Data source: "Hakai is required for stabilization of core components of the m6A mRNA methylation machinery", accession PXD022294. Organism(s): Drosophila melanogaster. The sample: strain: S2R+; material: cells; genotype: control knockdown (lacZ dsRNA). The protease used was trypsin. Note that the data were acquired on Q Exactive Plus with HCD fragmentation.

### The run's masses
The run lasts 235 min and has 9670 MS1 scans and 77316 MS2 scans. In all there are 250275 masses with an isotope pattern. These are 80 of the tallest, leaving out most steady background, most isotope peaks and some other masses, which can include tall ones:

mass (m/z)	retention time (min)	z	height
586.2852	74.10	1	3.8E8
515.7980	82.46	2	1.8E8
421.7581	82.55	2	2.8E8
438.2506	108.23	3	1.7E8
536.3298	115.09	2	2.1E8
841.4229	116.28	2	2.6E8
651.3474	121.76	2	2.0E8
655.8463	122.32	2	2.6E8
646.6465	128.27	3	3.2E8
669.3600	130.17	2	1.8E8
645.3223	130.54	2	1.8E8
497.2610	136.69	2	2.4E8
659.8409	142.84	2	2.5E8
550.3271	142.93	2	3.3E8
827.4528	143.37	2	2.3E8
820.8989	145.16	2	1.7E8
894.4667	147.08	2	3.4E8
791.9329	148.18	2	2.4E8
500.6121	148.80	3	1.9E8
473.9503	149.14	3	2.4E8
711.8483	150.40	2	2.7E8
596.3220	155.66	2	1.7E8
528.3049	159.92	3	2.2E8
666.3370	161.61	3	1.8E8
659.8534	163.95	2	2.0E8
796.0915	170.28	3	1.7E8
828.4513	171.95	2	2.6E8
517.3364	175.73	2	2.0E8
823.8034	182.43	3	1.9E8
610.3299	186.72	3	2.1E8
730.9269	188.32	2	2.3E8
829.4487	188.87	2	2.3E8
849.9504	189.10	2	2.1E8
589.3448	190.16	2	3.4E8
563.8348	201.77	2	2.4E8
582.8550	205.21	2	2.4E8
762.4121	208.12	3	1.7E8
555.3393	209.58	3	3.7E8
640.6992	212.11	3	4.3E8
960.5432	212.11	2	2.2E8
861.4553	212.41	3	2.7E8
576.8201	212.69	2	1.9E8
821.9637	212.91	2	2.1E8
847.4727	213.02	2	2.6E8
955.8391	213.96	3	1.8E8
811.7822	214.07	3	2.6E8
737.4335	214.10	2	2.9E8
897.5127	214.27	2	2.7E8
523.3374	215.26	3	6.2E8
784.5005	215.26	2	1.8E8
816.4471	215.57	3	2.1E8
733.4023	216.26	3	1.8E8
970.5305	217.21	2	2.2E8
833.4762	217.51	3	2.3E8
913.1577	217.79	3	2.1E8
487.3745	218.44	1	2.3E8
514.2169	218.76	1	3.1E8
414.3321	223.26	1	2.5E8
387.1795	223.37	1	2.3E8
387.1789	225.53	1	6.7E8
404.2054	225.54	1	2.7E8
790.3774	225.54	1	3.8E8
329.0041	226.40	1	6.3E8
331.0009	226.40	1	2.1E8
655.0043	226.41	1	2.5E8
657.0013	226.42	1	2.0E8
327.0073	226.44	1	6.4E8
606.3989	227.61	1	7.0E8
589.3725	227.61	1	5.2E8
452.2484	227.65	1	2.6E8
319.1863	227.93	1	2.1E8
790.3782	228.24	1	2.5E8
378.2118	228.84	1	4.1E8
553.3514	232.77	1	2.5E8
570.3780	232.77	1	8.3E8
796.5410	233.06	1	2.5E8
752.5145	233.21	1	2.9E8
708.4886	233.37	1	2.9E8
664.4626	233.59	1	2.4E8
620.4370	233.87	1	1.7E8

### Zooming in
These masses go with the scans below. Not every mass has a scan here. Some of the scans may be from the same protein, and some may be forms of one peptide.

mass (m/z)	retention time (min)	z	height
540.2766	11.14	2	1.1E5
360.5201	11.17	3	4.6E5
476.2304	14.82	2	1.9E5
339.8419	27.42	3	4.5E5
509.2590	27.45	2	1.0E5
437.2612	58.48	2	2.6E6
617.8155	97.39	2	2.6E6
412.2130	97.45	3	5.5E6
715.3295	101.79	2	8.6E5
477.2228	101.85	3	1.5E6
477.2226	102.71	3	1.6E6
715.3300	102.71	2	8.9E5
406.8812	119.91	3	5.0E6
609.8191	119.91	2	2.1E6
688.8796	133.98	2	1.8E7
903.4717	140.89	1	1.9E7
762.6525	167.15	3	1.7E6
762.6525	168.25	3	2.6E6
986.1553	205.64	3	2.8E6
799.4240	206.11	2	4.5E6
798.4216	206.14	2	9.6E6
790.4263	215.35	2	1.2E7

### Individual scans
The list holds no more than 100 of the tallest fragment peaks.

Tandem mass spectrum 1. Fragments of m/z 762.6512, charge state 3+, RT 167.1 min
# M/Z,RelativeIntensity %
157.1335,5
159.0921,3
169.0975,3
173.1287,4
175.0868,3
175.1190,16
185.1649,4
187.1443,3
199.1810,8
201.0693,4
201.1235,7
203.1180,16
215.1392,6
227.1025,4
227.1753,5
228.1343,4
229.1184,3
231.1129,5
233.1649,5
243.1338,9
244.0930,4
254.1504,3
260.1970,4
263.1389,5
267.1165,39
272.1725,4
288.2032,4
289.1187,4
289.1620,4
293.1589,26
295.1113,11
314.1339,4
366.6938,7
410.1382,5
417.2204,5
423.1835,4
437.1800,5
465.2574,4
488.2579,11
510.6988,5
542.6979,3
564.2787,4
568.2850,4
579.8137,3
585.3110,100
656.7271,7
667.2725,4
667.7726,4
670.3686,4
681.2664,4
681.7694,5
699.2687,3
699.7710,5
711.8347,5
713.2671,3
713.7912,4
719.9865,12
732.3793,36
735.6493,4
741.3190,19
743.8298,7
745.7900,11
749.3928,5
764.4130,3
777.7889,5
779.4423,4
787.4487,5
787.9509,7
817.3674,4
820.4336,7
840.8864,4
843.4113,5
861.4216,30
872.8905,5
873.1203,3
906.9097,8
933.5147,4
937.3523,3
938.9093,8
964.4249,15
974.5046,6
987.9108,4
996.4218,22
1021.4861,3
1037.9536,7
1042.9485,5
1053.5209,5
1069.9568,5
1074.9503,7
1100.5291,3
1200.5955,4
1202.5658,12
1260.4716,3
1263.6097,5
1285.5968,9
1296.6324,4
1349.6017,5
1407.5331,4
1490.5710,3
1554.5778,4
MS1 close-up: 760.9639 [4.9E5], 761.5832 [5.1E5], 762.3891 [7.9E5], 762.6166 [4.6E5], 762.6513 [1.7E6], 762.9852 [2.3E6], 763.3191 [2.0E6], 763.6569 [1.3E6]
Peak identities: PA internal = 169.0975; y1 = 175.1190; LE-CO internal = 215.1392; b2-CH4SO = 231.1129; LE internal = 243.1338; DQ internal = 244.0930; a2 = 267.1165; y2 = 289.1620; y5++ = 293.1589; b2 = 295.1113; y6++ = 366.6938; b3 = 410.1382; y3 = 417.2204; y4 = 488.2579; b8++ = 542.6979; y5-NH3 = 568.2850; y5 = 585.3110; b9++ = 656.7271; y11-CH4SO++ = 711.8347; b10++ = 713.2671; y6 = 732.3793; parent-CH4SO+++ = 741.3190; y11++ = 743.8298; b11++ = 777.7889; y12++ = 817.3674; y7-H2O = 843.4113; y7 = 861.4216; y13-NH3++ = 872.8905; y14-CH4SO++ = 906.9097; b7 = 937.3523; y14++ = 938.9093; y15-CH4SO++ = 964.4249; y8 = 974.5046; y15-NH3++ = 987.9108; y15++ = 996.4218; y16-CH4SO++ = 1037.9536; y16++ = 1069.9568; y9 = 1202.5658; y10-CH4SO = 1285.5968; y10 = 1349.6017; b11-CH4SO = 1490.5710; b11 = 1554.5778
Candidate: M[Oxidation]FDDQFHM[Oxidation]C[Nethylmaleimide]LEFPAQNR
Confidence: confident, 99%
Protein: Membrane-associated protein Hem (Hem, P55162)

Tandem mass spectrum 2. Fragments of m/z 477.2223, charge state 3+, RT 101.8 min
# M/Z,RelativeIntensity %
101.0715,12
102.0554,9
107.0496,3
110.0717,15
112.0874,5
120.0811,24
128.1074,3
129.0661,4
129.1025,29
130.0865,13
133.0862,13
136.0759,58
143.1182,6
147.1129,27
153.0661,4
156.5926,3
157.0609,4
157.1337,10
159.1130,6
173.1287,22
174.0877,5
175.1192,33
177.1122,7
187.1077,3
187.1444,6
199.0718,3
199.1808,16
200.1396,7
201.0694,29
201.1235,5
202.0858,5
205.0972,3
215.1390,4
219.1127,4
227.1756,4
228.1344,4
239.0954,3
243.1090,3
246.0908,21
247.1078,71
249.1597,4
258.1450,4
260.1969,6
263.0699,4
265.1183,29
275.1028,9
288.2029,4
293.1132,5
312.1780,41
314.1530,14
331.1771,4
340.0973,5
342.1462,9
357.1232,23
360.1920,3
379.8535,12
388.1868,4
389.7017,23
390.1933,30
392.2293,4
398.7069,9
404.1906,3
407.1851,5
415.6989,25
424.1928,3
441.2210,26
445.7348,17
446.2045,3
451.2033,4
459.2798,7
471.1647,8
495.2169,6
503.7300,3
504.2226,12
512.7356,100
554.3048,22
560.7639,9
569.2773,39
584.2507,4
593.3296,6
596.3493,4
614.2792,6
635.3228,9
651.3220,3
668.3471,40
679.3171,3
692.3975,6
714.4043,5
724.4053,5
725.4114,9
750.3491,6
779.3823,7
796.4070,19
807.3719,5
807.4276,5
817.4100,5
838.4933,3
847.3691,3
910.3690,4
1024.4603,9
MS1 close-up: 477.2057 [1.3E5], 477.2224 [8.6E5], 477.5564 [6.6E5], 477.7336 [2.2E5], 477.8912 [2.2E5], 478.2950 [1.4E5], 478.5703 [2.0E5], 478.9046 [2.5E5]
Peak identities: Q immonium = 101.0715; a1 = 102.0554; H immonium = 110.0717; R-NH3 immonium = 112.0874; Y immonium = 136.0759; y2++ = 156.5926; y1 = 175.1192; NL-CO internal = 200.1396; NL internal = 228.1344; QN internal = 243.1090; a2 = 265.1183; b2-H2O = 275.1028; b2 = 293.1132; y2 = 312.1780; LC[Nethylmaleimide]-CO internal = 314.1530; LC[Nethylmaleimide] internal = 342.1462; C[Nethylmaleimide]Q internal = 357.1232; y8+++ = 379.8535; b3-H2O = 388.1868; y6-H2O++ = 389.7017; y6-NH3++ = 390.1933; y6++ = 398.7069; y3-NH3 = 424.1928; y3 = 441.2210; C[Nethylmaleimide]QN internal = 471.1647; y7-H2O++ = 503.7300; y7-NH3++ = 504.2226; y7++ = 512.7356; y4 = 554.3048; y8-NH3++ = 560.7639; y8++ = 569.2773; LC[Nethylmaleimide]QN internal = 584.2507; y5-NH3 = 651.3220; y5 = 668.3471; y6-NH3 = 779.3823; y6 = 796.4070; y7 = 1024.4603
Candidate: EYLC[Nethylmaleimide]QNLEHR
Confidence: confident, 99%
Protein: Membrane-associated protein Hem (Hem, P55162)

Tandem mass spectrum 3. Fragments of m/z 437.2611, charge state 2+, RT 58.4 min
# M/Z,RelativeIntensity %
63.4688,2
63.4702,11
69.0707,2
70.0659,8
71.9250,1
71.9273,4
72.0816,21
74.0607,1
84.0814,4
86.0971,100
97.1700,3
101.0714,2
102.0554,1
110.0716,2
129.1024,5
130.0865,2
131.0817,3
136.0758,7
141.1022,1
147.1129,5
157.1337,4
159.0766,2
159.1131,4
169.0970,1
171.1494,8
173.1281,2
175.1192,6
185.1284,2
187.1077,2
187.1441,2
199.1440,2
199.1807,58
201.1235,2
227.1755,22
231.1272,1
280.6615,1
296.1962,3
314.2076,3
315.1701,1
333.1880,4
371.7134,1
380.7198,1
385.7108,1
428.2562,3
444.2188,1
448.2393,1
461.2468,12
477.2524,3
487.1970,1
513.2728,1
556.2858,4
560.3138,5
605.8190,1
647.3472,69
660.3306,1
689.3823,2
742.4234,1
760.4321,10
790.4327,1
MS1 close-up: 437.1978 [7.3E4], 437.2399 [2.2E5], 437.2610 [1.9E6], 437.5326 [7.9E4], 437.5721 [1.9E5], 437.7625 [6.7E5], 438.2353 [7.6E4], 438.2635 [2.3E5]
Peak identities: V immonium = 72.0816; L/I immonium = 86.0971; Q immonium = 101.0714; SA-CO internal = 131.0817; SA internal = 159.0766; SV-CO internal = 159.1131; SV-H2O internal = 169.0970; LS-CO internal = 173.1281; y1 = 175.1192; SV internal = 187.1077; a2 = 199.1807; LS internal = 201.1235; b2 = 227.1755; y4++ = 231.1272; y5++ = 280.6615; b3-H2O = 296.1962; b3 = 314.2076; y6-H2O++ = 315.1701; y3 = 333.1880; y7-H2O++ = 371.7134; y7++ = 380.7198; parent-H2O++ = 428.2562; y4-NH3 = 444.2188; y4 = 461.2468; y5 = 560.3138; y6 = 647.3472; y7-H2O = 742.4234; y7 = 760.4321
Candidate: ILSVQSAR
Confidence: confident, 99%
Protein: Membrane-associated protein Hem (Hem, P55162)

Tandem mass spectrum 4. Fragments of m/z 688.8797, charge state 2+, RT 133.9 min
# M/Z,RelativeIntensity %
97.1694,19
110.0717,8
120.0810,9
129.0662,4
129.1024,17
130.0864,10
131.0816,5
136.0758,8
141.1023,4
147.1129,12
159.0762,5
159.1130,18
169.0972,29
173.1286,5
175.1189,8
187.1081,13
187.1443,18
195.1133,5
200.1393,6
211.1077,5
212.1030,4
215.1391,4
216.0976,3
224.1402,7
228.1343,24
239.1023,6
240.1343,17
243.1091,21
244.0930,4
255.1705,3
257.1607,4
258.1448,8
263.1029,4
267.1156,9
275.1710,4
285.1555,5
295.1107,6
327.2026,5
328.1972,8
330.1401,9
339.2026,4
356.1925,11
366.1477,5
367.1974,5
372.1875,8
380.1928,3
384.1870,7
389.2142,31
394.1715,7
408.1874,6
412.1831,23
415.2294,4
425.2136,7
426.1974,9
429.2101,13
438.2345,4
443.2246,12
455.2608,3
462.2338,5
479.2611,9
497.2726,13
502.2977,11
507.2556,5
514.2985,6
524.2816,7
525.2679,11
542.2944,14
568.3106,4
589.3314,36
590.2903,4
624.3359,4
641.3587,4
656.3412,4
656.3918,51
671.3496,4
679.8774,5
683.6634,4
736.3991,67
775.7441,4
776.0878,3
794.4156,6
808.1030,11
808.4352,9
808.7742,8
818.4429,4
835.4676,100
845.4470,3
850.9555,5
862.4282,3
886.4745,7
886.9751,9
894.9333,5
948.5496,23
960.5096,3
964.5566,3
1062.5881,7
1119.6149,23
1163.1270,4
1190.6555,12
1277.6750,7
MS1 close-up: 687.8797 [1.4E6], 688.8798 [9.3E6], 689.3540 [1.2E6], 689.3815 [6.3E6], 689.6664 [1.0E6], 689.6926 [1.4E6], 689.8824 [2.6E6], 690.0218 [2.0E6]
Peak identities: F immonium = 120.0810; AG internal = 129.0662; y1-H2O = 129.1024; y1-NH3 = 130.0864; SA-CO internal = 131.0816; y1 = 147.1129; SA internal = 159.0762; a2 = 159.1130; b2-H2O = 169.0972; b2 = 187.1081; NI-CO internal = 200.1393; SAG internal = 216.0976; NI internal = 228.1343; b3-H2O = 240.1343; NQ internal = 243.1091; y2-H2O = 257.1607; b3 = 258.1448; y2 = 275.1710; GNI internal = 285.1555; NIV internal = 327.2026; SAGN internal = 330.1401; INQ internal = 356.1925; y3-NH3 = 372.1875; y3 = 389.2142; b5-NH3 = 412.1831; b5 = 429.2101; SINQ internal = 443.2246; FSIN internal = 462.2338; y4 = 502.2977; a6 = 514.2985; b6-H2O = 524.2816; b6-NH3 = 525.2679; b6 = 542.2944; y5 = 589.3314; b7-NH3 = 624.3359; b7 = 641.3587; parent-H2O++ = 679.8774; y6 = 736.3991; y7-NH3 = 818.4429; y7 = 835.4676; y8 = 948.5496; y9 = 1062.5881; y10 = 1119.6149; y11 = 1190.6555; y12 = 1277.6750
Candidate: VSAGNIVFSINQK
Confidence: confident, 99%
Protein: Membrane-associated protein Hem (Hem, P55162)

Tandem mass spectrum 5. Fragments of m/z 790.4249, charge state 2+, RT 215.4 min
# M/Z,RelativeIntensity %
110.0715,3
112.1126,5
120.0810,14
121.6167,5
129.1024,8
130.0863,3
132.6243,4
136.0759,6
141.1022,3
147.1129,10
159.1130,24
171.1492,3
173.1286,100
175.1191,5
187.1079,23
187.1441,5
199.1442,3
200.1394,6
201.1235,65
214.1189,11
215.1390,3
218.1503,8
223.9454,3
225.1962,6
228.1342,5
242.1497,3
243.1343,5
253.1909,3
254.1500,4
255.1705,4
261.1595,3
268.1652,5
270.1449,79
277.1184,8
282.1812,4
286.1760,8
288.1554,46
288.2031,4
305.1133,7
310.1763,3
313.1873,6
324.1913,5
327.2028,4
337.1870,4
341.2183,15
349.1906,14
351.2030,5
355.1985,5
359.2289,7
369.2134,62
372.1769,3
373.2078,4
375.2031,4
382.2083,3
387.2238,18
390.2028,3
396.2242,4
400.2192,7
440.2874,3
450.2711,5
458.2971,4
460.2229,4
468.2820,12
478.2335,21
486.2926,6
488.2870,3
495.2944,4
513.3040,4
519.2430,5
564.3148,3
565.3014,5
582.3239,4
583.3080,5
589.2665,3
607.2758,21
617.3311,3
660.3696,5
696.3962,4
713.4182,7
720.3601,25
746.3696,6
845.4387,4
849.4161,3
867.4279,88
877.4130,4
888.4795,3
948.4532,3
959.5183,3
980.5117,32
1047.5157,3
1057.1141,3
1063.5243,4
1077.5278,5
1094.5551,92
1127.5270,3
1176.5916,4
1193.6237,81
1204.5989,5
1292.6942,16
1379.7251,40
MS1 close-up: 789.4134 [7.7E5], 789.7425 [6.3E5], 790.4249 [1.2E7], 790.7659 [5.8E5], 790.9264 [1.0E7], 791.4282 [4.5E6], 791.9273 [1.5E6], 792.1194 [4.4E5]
Peak identities: F immonium = 120.0810; y1-H2O = 129.1024; y1-NH3 = 130.0863; y1 = 147.1129; SV-CO internal = 159.1130; VV-CO internal = 171.1492; a2 = 173.1286; SV internal = 187.1079; VV internal = 199.1442; y2-H2O = 200.1394; b2 = 201.1235; VN internal = 214.1189; LE-CO internal = 215.1390; y2 = 218.1503; NI internal = 228.1342; LE internal = 243.1343; IF internal = 261.1595; SVV-H2O internal = 268.1652; b3-H2O = 270.1449; SVV internal = 286.1760; b3 = 288.1554; VVN internal = 313.1873; VNI internal = 327.2028; y3 = 349.1906; a4 = 359.2289; b4-H2O = 369.2134; LEE internal = 372.1769; NIF internal = 375.2031; b4 = 387.2238; FLE internal = 390.2028; SVVN internal = 400.2192; a5 = 458.2971; y4-H2O = 460.2229; b5-H2O = 468.2820; y4 = 478.2335; b5 = 486.2926; NIFL internal = 488.2870; FLEE internal = 519.2430; b6-H2O = 582.3239; b6-NH3 = 583.3080; y5-H2O = 589.2665; y5 = 607.2758; b7-NH3 = 696.3962; b7 = 713.4182; y6 = 720.3601; y7-H2O = 849.4161; y7 = 867.4279; y8 = 980.5117; y9-NH3 = 1077.5278; y9 = 1094.5551; y10-NH3 = 1176.5916; y10 = 1193.6237; y11 = 1292.6942; y12 = 1379.7251
Candidate: SLSVVNIFLEEMAK
Confidence: confident, 99%
Protein: Membrane-associated protein Hem (Hem, P55162)

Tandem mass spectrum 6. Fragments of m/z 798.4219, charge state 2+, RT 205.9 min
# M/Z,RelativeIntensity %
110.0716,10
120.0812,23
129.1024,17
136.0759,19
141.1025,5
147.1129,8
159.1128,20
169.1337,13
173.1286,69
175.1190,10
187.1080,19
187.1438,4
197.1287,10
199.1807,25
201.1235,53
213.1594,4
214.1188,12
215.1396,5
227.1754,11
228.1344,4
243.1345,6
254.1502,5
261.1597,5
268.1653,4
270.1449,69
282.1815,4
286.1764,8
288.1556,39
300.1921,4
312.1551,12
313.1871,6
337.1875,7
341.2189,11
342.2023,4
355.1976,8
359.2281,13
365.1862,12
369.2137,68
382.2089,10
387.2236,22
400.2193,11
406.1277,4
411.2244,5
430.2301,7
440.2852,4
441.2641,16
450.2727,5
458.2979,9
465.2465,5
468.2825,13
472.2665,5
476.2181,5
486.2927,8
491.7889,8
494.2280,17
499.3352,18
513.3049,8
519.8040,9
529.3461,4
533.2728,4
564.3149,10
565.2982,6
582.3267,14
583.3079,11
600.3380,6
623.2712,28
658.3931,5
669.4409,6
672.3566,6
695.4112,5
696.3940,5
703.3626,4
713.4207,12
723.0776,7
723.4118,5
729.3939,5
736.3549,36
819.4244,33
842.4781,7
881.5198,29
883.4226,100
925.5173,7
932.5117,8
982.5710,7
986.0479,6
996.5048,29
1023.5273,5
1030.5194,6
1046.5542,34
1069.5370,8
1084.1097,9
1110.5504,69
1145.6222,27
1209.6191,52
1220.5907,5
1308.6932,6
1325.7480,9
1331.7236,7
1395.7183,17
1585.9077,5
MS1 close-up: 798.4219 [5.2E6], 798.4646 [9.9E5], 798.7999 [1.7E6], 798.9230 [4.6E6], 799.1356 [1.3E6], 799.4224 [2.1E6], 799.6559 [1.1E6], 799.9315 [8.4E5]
Against scan 5, the neutral mass is about 15.99 Da heavier. The peaks in common include scan 5's b2, b3, b4, b5, b7 and y1. Moved by the same mass: scan 5's y3 to 365.1862, y4 to 494.2280, y5 to 623.2712, y6 to 736.3549, y7 to 883.4226.
Peak identities: F immonium = 120.0812; y1-H2O = 129.1024; y1 = 147.1129; SV-CO internal = 159.1128; a2 = 173.1286; SV internal = 187.1080; b2 = 201.1235; VN internal = 214.1188; LE-CO internal = 215.1396; NI internal = 228.1344; LE internal = 243.1345; IF internal = 261.1597; SVV-H2O internal = 268.1653; b3-H2O = 270.1449; LSV-H2O internal = 282.1815; SVV internal = 286.1764; b3 = 288.1556; LSV internal = 300.1921; VVN internal = 313.1871; a4 = 359.2281; y3 = 365.1862; b4-H2O = 369.2137; b4 = 387.2236; SVVN internal = 400.2193; EEM[Oxidation] internal = 406.1277; y4-CH4SO = 430.2301; a5 = 458.2979; b5-H2O = 468.2825; y4-H2O = 476.2181; b5 = 486.2927; y4 = 494.2280; b6-H2O = 582.3267; b6-NH3 = 583.3079; b6 = 600.3380; y5 = 623.2712; y6-CH4SO = 672.3566; b7-H2O = 695.4112; b7-NH3 = 696.3940; b7 = 713.4207; y6 = 736.3549; y7-CH4SO = 819.4244; b8-H2O = 842.4781; y7 = 883.4226; y8-CH4SO = 932.5117; y8 = 996.5048; y9-CH4SO = 1046.5542; y9 = 1110.5504; y10-CH4SO = 1145.6222; y10 = 1209.6191; y11 = 1308.6932; y12-CH4SO = 1331.7236; y12 = 1395.7183
Candidate: SLSVVNIFLEEM[Oxidation]AK
Confidence: confident, 99%
Protein: Membrane-associated protein Hem (Hem, P55162)

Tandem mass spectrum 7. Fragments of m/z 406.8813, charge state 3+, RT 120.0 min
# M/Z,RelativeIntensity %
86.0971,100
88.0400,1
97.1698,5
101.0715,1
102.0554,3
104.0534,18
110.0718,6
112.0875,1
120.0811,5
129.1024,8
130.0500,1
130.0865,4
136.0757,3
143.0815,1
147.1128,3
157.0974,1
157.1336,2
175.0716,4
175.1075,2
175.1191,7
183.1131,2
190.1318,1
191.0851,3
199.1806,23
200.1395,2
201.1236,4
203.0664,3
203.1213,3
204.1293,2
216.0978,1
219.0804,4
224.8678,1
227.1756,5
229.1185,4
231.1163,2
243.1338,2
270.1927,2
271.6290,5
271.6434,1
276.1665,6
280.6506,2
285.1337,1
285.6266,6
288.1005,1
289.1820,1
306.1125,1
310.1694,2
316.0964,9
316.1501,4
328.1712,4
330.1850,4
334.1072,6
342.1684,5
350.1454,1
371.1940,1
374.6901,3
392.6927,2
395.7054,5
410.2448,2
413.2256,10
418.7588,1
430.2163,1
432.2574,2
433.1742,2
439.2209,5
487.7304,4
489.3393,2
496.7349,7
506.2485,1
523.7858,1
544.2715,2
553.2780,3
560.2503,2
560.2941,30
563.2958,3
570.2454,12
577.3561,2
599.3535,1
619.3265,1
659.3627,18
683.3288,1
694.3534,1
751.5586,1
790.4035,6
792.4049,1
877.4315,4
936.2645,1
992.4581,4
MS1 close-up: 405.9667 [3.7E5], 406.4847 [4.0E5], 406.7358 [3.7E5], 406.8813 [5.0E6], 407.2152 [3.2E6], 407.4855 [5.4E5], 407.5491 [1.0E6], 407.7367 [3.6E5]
Peak identities: L/I immonium = 86.0971; D immonium = 88.0400; M immonium = 104.0534; H immonium = 110.0718; R-NH3 immonium = 112.0875; F immonium = 120.0811; DS-CO internal = 175.0716; y1 = 175.1191; SM-CO internal = 191.0851; a2 = 199.1806; LD-CO internal = 201.1236; DS internal = 203.0664; MV-CO internal = 203.1213; SM internal = 219.0804; b2 = 227.1756; LD internal = 229.1185; MV internal = 231.1163; y4-H2O++ = 271.6434; y2 = 276.1665; y4++ = 280.6506; FH internal = 285.1337; DSM-H2O internal = 316.0964; LDS internal = 316.1501; y5++ = 330.1850; DSM internal = 334.1072; y6++ = 395.7054; y3 = 413.2256; y7-H2O++ = 430.2163; DSMV internal = 433.1742; y7++ = 439.2209; y8-H2O++ = 487.7304; y8++ = 496.7349; y9-H2O++ = 544.2715; y9++ = 553.2780; y4 = 560.2941; y5 = 659.3627; y6 = 790.4035; y7 = 877.4315; y8 = 992.4581
Candidate: LLDSMVFHTR
Confidence: confident, 99%
Protein: Membrane-associated protein Hem (Hem, P55162)

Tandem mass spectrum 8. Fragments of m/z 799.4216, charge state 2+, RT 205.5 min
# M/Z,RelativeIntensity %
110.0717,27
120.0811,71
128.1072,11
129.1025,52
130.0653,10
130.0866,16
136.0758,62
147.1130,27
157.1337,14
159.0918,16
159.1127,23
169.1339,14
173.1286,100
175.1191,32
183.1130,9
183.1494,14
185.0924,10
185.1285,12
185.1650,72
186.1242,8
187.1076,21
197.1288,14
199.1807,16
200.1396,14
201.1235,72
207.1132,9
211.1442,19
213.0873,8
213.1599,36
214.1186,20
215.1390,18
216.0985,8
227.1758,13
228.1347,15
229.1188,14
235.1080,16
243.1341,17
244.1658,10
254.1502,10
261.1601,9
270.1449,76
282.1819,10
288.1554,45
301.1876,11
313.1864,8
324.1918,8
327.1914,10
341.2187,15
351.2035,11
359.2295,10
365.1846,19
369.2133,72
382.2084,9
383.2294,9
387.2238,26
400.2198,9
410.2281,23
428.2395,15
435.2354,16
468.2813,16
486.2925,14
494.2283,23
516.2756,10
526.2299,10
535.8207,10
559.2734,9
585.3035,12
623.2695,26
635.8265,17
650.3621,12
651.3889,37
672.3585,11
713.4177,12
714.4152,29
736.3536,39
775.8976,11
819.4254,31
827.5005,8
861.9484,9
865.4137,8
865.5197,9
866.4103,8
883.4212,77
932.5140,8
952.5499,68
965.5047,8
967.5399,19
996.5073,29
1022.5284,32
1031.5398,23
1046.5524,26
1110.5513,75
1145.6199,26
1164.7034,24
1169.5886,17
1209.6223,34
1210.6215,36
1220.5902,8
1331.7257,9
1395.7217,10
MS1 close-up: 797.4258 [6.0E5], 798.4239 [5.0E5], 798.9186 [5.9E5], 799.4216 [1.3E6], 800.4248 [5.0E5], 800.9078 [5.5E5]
Peak identities: F immonium = 120.0811; y1-H2O = 129.1025; y1-NH3 = 130.0866; y1 = 147.1130; SV-CO internal = 159.1127; a2 = 173.1286; b2-H2O = 183.1130; VN-CO internal = 186.1242; SV internal = 187.1076; y2-H2O = 200.1396; b2 = 201.1235; VN internal = 214.1186; LE-CO internal = 215.1390; NI internal = 228.1347; LE internal = 243.1341; IF internal = 261.1601; b3-H2O = 270.1449; b3 = 288.1554; y3-CH4SO = 301.1876; VVN internal = 313.1864; a4 = 359.2295; y3 = 365.1846; b4-H2O = 369.2133; b4 = 387.2238; SVVN internal = 400.2198; b5-H2O = 468.2813; b5 = 486.2925; y4 = 494.2283; y5-CH4SO = 559.2734; y5 = 623.2695; y6-CH4SO = 672.3585; b7 = 713.4177; b7 iso1 = 714.4152; y6 = 736.3536; y7-CH4SO = 819.4254; y7-H2O = 865.4137; y7-H2O iso1 = 866.4103; y7 = 883.4212; y8-CH4SO = 932.5140; y8 = 996.5073; y9-CH4SO = 1046.5524; y9 = 1110.5513; y10-CH4SO = 1145.6199; y10 = 1209.6223; y10 iso1 = 1210.6215; y12-CH4SO = 1331.7257; y12 = 1395.7217
Candidate: SLSVVNIFLEEM[Oxidation]AK selected as M+2
Confidence: confident, 99%
Protein: Membrane-associated protein Hem (Hem, P55162)

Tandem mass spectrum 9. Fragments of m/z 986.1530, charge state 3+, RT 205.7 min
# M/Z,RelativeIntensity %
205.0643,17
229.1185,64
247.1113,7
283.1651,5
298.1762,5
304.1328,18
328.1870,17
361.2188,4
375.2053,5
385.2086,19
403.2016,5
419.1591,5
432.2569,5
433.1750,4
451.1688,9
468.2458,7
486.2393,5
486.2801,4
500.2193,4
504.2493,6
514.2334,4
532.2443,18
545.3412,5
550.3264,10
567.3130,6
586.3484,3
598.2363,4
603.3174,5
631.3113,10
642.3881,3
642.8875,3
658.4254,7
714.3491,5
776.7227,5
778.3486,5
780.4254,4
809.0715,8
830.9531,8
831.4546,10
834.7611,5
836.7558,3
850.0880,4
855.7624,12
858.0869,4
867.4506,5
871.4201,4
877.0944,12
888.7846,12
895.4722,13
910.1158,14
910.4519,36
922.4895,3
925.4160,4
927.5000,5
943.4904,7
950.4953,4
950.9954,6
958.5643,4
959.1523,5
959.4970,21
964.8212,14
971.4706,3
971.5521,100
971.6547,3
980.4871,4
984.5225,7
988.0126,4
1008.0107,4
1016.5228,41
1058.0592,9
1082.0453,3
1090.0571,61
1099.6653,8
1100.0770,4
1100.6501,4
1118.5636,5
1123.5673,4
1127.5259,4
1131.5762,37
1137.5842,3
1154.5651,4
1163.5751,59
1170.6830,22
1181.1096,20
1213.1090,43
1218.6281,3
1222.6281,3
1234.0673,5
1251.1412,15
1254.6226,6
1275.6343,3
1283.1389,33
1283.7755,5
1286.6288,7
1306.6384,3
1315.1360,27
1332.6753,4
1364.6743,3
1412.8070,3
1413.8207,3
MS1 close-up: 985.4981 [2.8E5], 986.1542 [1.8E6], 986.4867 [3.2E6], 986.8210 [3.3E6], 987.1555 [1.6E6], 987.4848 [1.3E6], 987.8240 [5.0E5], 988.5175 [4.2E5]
Peak identities: b2 = 229.1185; b3 = 328.1870; y3 = 361.2188; b4 = 385.2086; y4 = 432.2569; GMVM[Dioxidation] internal = 451.1688; y9++ = 486.2801; y5 = 545.3412; y10++ = 550.3264; y12++ = 642.3881; y12++ iso1 = 642.8875; y6 = 658.4254; b7 = 778.3486; y14++ = 780.4254; y15++ = 830.9531; y15++ iso1 = 831.4546; y23+++ = 877.0944; y16++ = 895.4722; y24+++ = 910.1158; y24+++ iso1 = 910.4519; b8 = 925.4160; y17-CH4SO++ = 927.5000; y17-H2O++ = 950.4953; y17-NH3++ = 950.9954; y17++ = 959.4970; parent-CH4SO+++ = 964.8212; y9 = 971.5521; parent-NH3+++ = 980.4871; y18-CH4SO++ = 984.5225; y18-NH3++ = 1008.0107; y18++ = 1016.5228; y19-CH4SO++ = 1058.0592; y19++ = 1090.0571; y11 = 1170.6830; y22-CH4SO++ = 1254.6226; y23-CH4SO++ = 1283.1389; y12 = 1283.7755; y22++ = 1286.6288; y23++ = 1315.1360; y24-CH4SO++ = 1332.6753; y24++ = 1364.6743; y13 = 1412.8070; y13 iso1 = 1413.8207
Candidate: DLVGMVM[Dioxidation]FNQETM[Oxidation]EIAKPSELLASVR
Confidence: leaning, 65%
Other contenders: DLVGM[Dioxidation]VMFNQETM[Oxidation]EIAKPSELLASVR, doubtful, 20%
Protein: Membrane-associated protein Hem (Hem, P55162)

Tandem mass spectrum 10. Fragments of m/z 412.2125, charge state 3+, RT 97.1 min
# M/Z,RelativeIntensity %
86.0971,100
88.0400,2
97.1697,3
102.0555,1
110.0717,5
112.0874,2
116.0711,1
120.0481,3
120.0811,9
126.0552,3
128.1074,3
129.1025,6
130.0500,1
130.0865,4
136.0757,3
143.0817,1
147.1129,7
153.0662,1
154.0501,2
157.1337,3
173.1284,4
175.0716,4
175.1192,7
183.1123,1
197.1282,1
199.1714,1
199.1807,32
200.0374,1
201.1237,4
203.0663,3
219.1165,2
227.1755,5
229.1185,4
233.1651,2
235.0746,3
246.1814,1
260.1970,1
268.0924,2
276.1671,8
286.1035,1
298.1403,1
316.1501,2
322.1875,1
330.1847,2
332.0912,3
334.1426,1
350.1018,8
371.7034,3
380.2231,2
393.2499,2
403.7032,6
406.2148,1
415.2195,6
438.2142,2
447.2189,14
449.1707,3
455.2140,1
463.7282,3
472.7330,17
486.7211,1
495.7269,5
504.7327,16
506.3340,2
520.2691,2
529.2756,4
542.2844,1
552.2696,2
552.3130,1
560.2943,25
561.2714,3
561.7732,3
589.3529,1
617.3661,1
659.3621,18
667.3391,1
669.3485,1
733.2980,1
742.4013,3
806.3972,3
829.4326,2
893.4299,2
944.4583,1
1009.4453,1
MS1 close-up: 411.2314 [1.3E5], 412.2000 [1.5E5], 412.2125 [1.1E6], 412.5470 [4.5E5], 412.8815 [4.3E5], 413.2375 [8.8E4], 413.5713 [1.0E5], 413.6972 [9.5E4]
Against scan 7, this peptide measures about 15.99 Da heavier. The peaks in common include scan 7's b2, y1, y2, y4, y5 and y5++. Moved by the same mass, divided by the ion's charge: scan 7's y6 to 806.3972, y6++ to 403.7032, y7 to 893.4299, y7++ to 447.2189, y8++ to 504.7327.
Peak identities: L/I immonium = 86.0971; D immonium = 88.0400; H immonium = 110.0717; R-NH3 immonium = 112.0874; F immonium = 120.0811; DS-CO internal = 175.0716; y1 = 175.1192; a2 = 199.1807; LD-CO internal = 201.1237; DS internal = 203.0663; b2 = 227.1755; LD internal = 229.1185; SM[Oxidation] internal = 235.0746; y2 = 276.1671; LDS-H2O internal = 298.1403; LDS internal = 316.1501; y5++ = 330.1847; DSM[Oxidation]-H2O internal = 332.0912; SM[Oxidation]V internal = 334.1426; DSM[Oxidation] internal = 350.1018; y6-CH4SO++ = 371.7034; y6++ = 403.7032; y7-CH4SO++ = 415.2195; y7-H2O++ = 438.2142; y7++ = 447.2189; DSM[Oxidation]V internal = 449.1707; y8-CH4SO++ = 472.7330; y8-H2O++ = 495.7269; y8++ = 504.7327; y9-CH4SO++ = 529.2756; y4-H2O = 542.2844; y9-H2O++ = 552.2696; y4 = 560.2943; y9++ = 561.2714; y9++ iso1 = 561.7732; y5 = 659.3621; y6-CH4SO = 742.4013; y6 = 806.3972; y7-CH4SO = 829.4326; y7 = 893.4299; y8-CH4SO = 944.4583
Candidate: LLDSM[Oxidation]VFHTR
Confidence: confident, 99%
Protein: Membrane-associated protein Hem (Hem, P55162)

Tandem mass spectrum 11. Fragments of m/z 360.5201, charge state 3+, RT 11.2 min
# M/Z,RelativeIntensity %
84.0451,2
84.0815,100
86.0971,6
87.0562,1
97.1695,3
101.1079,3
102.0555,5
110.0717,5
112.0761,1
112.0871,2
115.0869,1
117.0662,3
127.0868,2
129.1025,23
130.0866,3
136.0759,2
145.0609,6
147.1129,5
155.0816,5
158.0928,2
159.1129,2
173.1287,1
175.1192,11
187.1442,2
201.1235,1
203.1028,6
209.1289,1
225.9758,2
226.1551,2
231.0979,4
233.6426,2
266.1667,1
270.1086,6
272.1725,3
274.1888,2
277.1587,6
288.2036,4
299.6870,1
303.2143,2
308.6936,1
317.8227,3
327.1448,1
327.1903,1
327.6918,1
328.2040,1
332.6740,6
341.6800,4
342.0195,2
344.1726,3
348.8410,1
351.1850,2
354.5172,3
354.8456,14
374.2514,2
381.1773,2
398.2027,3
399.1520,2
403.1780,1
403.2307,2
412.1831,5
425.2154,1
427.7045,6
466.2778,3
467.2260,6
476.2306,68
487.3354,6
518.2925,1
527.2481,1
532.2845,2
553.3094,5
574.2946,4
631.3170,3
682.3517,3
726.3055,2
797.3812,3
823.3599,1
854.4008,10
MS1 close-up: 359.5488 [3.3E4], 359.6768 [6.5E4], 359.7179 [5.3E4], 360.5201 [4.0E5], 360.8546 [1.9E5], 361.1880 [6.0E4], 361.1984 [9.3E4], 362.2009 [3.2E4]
Peak identities: E-H2O immonium = 84.0451; K-NH3 immonium = 84.0815; a1 = 101.1079; E immonium = 102.0555; R-NH3 immonium = 112.0871; y1-H2O = 129.1025; y1-NH3 = 130.0866; Y immonium = 136.0759; y1 = 147.1129; b2-NH3 = 209.1289; b2 = 226.1551; y3++ = 233.6426; PGD internal = 270.1086; y4++ = 277.1587; y2 = 303.2143; y8+++ = 317.8227; y5-H2O++ = 332.6740; y5++ = 341.6800; parent-H2O+++ = 354.5172; parent-NH3+++ = 354.8456; b4-NH3 = 381.1773; b4 = 398.2027; PGDE internal = 399.1520; y7++ = 427.7045; y3 = 466.2778; b8++ = 467.2260; y8++ = 476.2306; b5 = 527.2481; y4 = 553.3094; y5 = 682.3517; y6 = 797.3812; y7 = 854.4008
Candidate: KPGDESYRK
Confidence: confident, 99%
Protein: Membrane-associated protein Hem (Hem, P55162)

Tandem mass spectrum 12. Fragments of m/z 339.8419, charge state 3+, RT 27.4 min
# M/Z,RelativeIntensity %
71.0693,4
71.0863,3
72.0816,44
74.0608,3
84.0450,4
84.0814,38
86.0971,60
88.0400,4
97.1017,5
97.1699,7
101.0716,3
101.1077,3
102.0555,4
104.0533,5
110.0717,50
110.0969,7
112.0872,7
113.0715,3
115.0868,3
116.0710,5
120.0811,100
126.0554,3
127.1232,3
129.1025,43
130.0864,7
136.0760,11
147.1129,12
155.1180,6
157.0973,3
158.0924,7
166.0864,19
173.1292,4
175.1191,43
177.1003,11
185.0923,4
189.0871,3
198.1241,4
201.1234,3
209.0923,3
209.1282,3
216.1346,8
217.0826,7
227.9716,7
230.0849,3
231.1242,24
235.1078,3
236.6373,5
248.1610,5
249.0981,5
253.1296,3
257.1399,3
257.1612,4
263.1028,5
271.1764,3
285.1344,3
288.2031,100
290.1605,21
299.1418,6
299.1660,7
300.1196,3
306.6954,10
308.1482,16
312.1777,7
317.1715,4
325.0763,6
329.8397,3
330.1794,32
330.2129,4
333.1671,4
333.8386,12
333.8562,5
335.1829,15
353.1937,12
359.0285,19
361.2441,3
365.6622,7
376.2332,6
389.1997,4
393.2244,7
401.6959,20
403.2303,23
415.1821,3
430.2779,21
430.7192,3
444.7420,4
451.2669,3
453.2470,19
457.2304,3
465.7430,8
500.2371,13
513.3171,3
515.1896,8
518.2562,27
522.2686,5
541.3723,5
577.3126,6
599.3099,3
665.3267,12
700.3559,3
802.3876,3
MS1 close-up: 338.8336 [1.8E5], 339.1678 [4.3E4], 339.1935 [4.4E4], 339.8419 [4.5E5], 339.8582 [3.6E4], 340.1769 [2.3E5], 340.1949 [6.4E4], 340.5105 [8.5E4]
Peak identities: K-NH3 immonium = 84.0814; L/I immonium = 86.0971; D immonium = 88.0400; K immonium = 101.1077; H immonium = 110.0717; R-NH3 immonium = 112.0872; F immonium = 120.0811; y1-NH3 = 158.0924; y1 = 175.1191; b3++ = 177.1003; b2-H2O = 198.1241; b2 = 216.1346; FD-CO internal = 235.1078; HF-CO internal = 257.1399; FD internal = 263.1028; y2-NH3 = 271.1764; HF internal = 285.1344; y2 = 288.2031; b5-H2O++ = 299.1418; b5++ = 308.1482; y5++ = 333.1671; parent-H2O+++ = 333.8386; b3-H2O = 335.1829; b3 = 353.1937; b6++ = 365.6622; y6++ = 401.6959; y3 = 403.2303; y7-NH3++ = 457.2304; y7++ = 465.7430; HFDD internal = 515.1896; y4 = 518.2562; y5 = 665.3267; y6 = 802.3876
Candidate: SKHFDDIR
Confidence: confident, 99%
Protein: Membrane-associated protein Hem (Hem, P55162)

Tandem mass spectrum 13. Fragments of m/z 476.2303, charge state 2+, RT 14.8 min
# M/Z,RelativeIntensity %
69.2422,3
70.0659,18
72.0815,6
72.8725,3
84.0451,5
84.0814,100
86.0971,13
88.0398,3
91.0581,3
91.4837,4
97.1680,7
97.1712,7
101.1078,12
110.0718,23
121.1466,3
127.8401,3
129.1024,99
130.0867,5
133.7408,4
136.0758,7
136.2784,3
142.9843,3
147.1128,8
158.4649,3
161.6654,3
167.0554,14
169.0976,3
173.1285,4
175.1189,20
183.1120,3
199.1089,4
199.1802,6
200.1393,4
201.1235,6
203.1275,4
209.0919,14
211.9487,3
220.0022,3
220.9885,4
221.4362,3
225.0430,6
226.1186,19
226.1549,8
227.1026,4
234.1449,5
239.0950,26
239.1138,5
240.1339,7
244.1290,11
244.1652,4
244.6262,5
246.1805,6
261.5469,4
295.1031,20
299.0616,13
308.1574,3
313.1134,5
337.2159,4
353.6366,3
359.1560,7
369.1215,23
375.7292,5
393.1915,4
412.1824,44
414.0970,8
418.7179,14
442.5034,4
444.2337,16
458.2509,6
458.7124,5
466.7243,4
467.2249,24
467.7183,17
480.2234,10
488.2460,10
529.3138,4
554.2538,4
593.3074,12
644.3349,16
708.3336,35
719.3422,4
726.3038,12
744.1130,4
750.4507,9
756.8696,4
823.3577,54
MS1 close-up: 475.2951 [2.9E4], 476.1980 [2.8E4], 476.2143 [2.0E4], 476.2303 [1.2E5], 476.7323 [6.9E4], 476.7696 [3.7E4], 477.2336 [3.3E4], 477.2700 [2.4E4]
Relative to scan 11, this peptide measures about 128.09 Da lighter. The peaks in common include scan 11's b2. Shifted by that mass, divided by the ion's charge: scan 11's y2 to 175.1189 (y1 here), y5 to 554.2538 (y4 here), y7 to 726.3038 (y6 here), y8++ to 412.1824 (y7++ here).
Peak identities: P immonium = 70.0659; E-H2O immonium = 84.0451; K-NH3 immonium = 84.0814; D immonium = 88.0398; a1 = 101.1078; Y immonium = 136.0758; y1 = 175.1189; b2 = 226.1549; y7++ = 412.1824; parent-H2O++ = 467.2249; parent-NH3++ = 467.7183; y4 = 554.2538; y6 = 726.3038; y7 = 823.3577
Candidate: KPGDESYR
Confidence: fairly confident, 85%
Other contenders: anything else, doubtful, 15%
Protein: Membrane-associated protein Hem (Hem, P55162)

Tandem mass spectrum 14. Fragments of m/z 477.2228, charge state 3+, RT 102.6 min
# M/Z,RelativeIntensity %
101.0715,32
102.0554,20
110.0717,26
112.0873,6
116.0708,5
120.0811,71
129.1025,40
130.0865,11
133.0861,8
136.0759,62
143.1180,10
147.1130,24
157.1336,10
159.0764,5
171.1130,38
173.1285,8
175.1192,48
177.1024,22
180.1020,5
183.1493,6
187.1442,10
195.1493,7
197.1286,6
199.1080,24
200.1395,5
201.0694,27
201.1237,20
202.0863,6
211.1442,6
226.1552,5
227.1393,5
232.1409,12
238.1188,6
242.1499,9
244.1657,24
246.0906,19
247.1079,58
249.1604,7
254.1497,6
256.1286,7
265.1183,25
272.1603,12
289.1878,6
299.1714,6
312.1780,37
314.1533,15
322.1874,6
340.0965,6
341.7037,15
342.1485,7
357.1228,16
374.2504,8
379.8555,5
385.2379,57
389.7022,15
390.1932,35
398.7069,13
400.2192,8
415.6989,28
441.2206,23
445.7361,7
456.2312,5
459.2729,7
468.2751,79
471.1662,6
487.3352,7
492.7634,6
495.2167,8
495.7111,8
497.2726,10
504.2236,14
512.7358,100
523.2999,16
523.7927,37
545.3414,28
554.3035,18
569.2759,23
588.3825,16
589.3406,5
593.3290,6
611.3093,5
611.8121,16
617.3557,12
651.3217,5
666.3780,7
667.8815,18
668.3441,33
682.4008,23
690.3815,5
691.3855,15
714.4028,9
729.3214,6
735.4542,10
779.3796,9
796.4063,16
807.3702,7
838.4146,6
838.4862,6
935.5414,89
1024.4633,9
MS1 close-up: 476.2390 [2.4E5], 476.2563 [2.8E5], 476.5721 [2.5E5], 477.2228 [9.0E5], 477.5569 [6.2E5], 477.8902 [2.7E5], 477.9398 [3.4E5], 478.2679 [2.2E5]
The same precursor as scan 2. Recurring here: that scan's y4, y5, y6, y6++, y7, y7++, y8++ and y8+++.
Peak identities: Q immonium = 101.0715; a1 = 102.0554; H immonium = 110.0717; R-NH3 immonium = 112.0873; Y immonium = 136.0759; y1 = 175.1192; a2 = 265.1183; y2 = 312.1780; y8+++ = 379.8555; y6-H2O++ = 389.7022; y6-NH3++ = 390.1932; y6++ = 398.7069; y3 = 441.2206; C[Nethylmaleimide]QN internal = 471.1662; y7-NH3++ = 504.2236; y7++ = 512.7358; y4 = 554.3035; y8++ = 569.2759; y5-NH3 = 651.3217; y5 = 668.3441; y6-NH3 = 779.3796; y6 = 796.4063; y7 = 1024.4633
Candidate: EYLC[Nethylmaleimide]QNLEHR
Confidence: confident, 99%
Protein: Membrane-associated protein Hem (Hem, P55162)
Likely co-fragmented peptide: M[Oxidation]TTNNIFTIAKR/3 at m/z 475.92, with y3 = 374.2504; y4 = 487.3352; y5 = 588.3825; y6 = 735.4542

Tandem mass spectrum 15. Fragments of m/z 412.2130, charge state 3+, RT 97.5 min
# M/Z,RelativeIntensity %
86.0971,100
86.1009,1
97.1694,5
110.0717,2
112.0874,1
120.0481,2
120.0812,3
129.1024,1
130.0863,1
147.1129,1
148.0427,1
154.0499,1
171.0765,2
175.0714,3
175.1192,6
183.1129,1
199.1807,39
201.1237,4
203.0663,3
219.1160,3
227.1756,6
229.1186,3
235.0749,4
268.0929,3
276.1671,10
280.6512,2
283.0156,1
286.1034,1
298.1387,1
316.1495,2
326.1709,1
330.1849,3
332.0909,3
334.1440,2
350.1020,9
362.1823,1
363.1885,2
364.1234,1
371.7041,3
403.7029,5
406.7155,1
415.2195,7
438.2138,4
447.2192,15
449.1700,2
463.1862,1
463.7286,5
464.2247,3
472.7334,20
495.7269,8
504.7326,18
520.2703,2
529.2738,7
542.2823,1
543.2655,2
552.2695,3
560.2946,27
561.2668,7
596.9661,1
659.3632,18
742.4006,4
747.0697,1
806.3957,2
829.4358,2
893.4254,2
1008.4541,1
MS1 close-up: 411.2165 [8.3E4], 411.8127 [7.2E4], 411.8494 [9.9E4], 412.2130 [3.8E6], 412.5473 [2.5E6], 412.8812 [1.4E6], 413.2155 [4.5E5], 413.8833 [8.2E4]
Same precursor as scan 10 and at about the same time. Shared peaks include scan 10's y4, y5, y5++, y6, y6++, y7, y7++ and y8++.
Peak identities: L/I immonium = 86.0971; H immonium = 110.0717; R-NH3 immonium = 112.0874; F immonium = 120.0812; DS-CO internal = 175.0714; y1 = 175.1192; a2 = 199.1807; LD-CO internal = 201.1237; DS internal = 203.0663; b2 = 227.1756; LD internal = 229.1186; SM[Oxidation] internal = 235.0749; y2 = 276.1671; y4++ = 280.6512; LDS-H2O internal = 298.1387; LDS internal = 316.1495; y5++ = 330.1849; DSM[Oxidation]-H2O internal = 332.0909; SM[Oxidation]V internal = 334.1440; DSM[Oxidation] internal = 350.1020; y6-CH4SO++ = 371.7041; y6++ = 403.7029; y7-CH4SO++ = 415.2195; y7-H2O++ = 438.2138; y7++ = 447.2192; DSM[Oxidation]V internal = 449.1700; LDSM[Oxidation] internal = 463.1862; y8-CH4SO++ = 472.7334; y8-H2O++ = 495.7269; y8++ = 504.7326; y4-H2O = 542.2823; y4-NH3 = 543.2655; y9-H2O++ = 552.2695; y4 = 560.2946; y5 = 659.3632; y6-CH4SO = 742.4006; y6 = 806.3957; y7-CH4SO = 829.4358; y7 = 893.4254; y8 = 1008.4541
Candidate: LLDSM[Oxidation]VFHTR
Confidence: confident, 99%
Protein: Membrane-associated protein Hem (Hem, P55162)

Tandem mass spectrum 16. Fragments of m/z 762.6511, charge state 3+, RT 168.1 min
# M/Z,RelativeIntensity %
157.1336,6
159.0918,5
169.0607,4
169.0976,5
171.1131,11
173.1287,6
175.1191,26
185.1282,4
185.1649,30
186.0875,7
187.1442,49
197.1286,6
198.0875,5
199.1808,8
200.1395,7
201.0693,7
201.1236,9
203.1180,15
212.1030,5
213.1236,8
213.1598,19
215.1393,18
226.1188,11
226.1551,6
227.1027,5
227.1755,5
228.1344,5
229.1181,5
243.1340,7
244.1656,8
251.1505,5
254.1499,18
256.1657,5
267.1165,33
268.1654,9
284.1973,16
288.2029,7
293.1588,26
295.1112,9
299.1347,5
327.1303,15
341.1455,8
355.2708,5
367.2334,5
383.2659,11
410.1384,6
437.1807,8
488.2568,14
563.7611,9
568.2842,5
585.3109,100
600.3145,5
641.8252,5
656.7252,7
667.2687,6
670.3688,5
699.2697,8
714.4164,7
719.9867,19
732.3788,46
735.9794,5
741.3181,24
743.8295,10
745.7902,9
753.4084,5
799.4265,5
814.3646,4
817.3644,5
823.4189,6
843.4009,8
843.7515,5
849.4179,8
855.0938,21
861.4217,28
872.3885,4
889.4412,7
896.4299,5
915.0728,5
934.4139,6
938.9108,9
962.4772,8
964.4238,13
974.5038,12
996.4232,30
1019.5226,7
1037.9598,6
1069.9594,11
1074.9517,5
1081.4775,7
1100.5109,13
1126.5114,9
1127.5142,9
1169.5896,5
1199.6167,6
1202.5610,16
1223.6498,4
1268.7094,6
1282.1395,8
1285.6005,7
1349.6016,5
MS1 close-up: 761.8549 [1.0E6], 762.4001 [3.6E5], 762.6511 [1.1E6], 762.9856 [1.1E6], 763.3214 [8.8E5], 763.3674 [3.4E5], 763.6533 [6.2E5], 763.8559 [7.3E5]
The same precursor as scan 1. Shared peaks include scan 1's y8, y9, y10, y11++, y12++, y14++, y15++ and y16++.
Peak identities: y1 = 175.1191; a2 = 267.1165; y5++ = 293.1588; b2 = 295.1112; b3 = 410.1384; y4 = 488.2568; y5-NH3 = 568.2842; y5 = 585.3109; b9++ = 656.7252; y6 = 732.3788; parent-CH4SO+++ = 741.3181; y11++ = 743.8295; y12++ = 817.3644; y7 = 861.4217; y13-H2O++ = 872.3885; y14++ = 938.9108; y15-CH4SO++ = 964.4238; y8 = 974.5038; y15++ = 996.4232; y16-CH4SO++ = 1037.9598; y16++ = 1069.9594; y9 = 1202.5610; y10-CH4SO = 1285.6005; y10 = 1349.6016
Candidate: M[Oxidation]FDDQFHM[Oxidation]C[Nethylmaleimide]LEFPAQNR
Confidence: confident, 99%
Protein: Membrane-associated protein Hem (Hem, P55162)

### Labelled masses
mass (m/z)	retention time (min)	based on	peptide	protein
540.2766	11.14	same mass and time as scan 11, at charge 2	KPGDESYRK	Hem
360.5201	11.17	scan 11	KPGDESYRK	Hem
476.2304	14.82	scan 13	KPGDESYR	Hem
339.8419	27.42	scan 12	SKHFDDIR	Hem
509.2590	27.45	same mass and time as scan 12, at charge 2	SKHFDDIR	Hem
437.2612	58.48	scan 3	ILSVQSAR	Hem
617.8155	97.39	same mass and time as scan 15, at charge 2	LLDSM[Oxidation]VFHTR	Hem
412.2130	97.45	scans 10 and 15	LLDSM[Oxidation]VFHTR	Hem
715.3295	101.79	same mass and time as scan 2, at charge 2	EYLC[Nethylmaleimide]QNLEHR	Hem
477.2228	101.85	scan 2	EYLC[Nethylmaleimide]QNLEHR	Hem
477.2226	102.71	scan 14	EYLC[Nethylmaleimide]QNLEHR	Hem
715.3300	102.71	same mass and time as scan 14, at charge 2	EYLC[Nethylmaleimide]QNLEHR	Hem
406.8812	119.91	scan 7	LLDSMVFHTR	Hem
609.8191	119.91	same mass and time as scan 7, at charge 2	LLDSMVFHTR	Hem
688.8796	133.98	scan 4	VSAGNIVFSINQK	Hem
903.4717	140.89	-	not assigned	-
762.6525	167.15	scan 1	M[Oxidation]FDDQFHM[Oxidation]C[Nethylmaleimide]LEFPAQNR	Hem
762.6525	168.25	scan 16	M[Oxidation]FDDQFHM[Oxidation]C[Nethylmaleimide]LEFPAQNR	Hem
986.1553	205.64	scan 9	DLVGMVM[Dioxidation]FNQETM[Oxidation]EIAKPSELLASVR (site uncertain)	Hem
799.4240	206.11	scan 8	SLSVVNIFLEEM[Oxidation]AK selected as M+2	Hem
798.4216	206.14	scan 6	SLSVVNIFLEEM[Oxidation]AK	Hem
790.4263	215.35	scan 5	SLSVVNIFLEEMAK	Hem

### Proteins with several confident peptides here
- Scans 1, 2, 3, 4, 5, 6, 7, 8, 9, 10, 11, 12, 13, 14, 15 and 16: 10 peptides of Membrane-associated protein Hem (Hem, P55162). These scans cover residues 515-524, 548-564, 595-608, 636-643, 651-667, 706-715, 719-744 and 800-812 of its 1126 residues.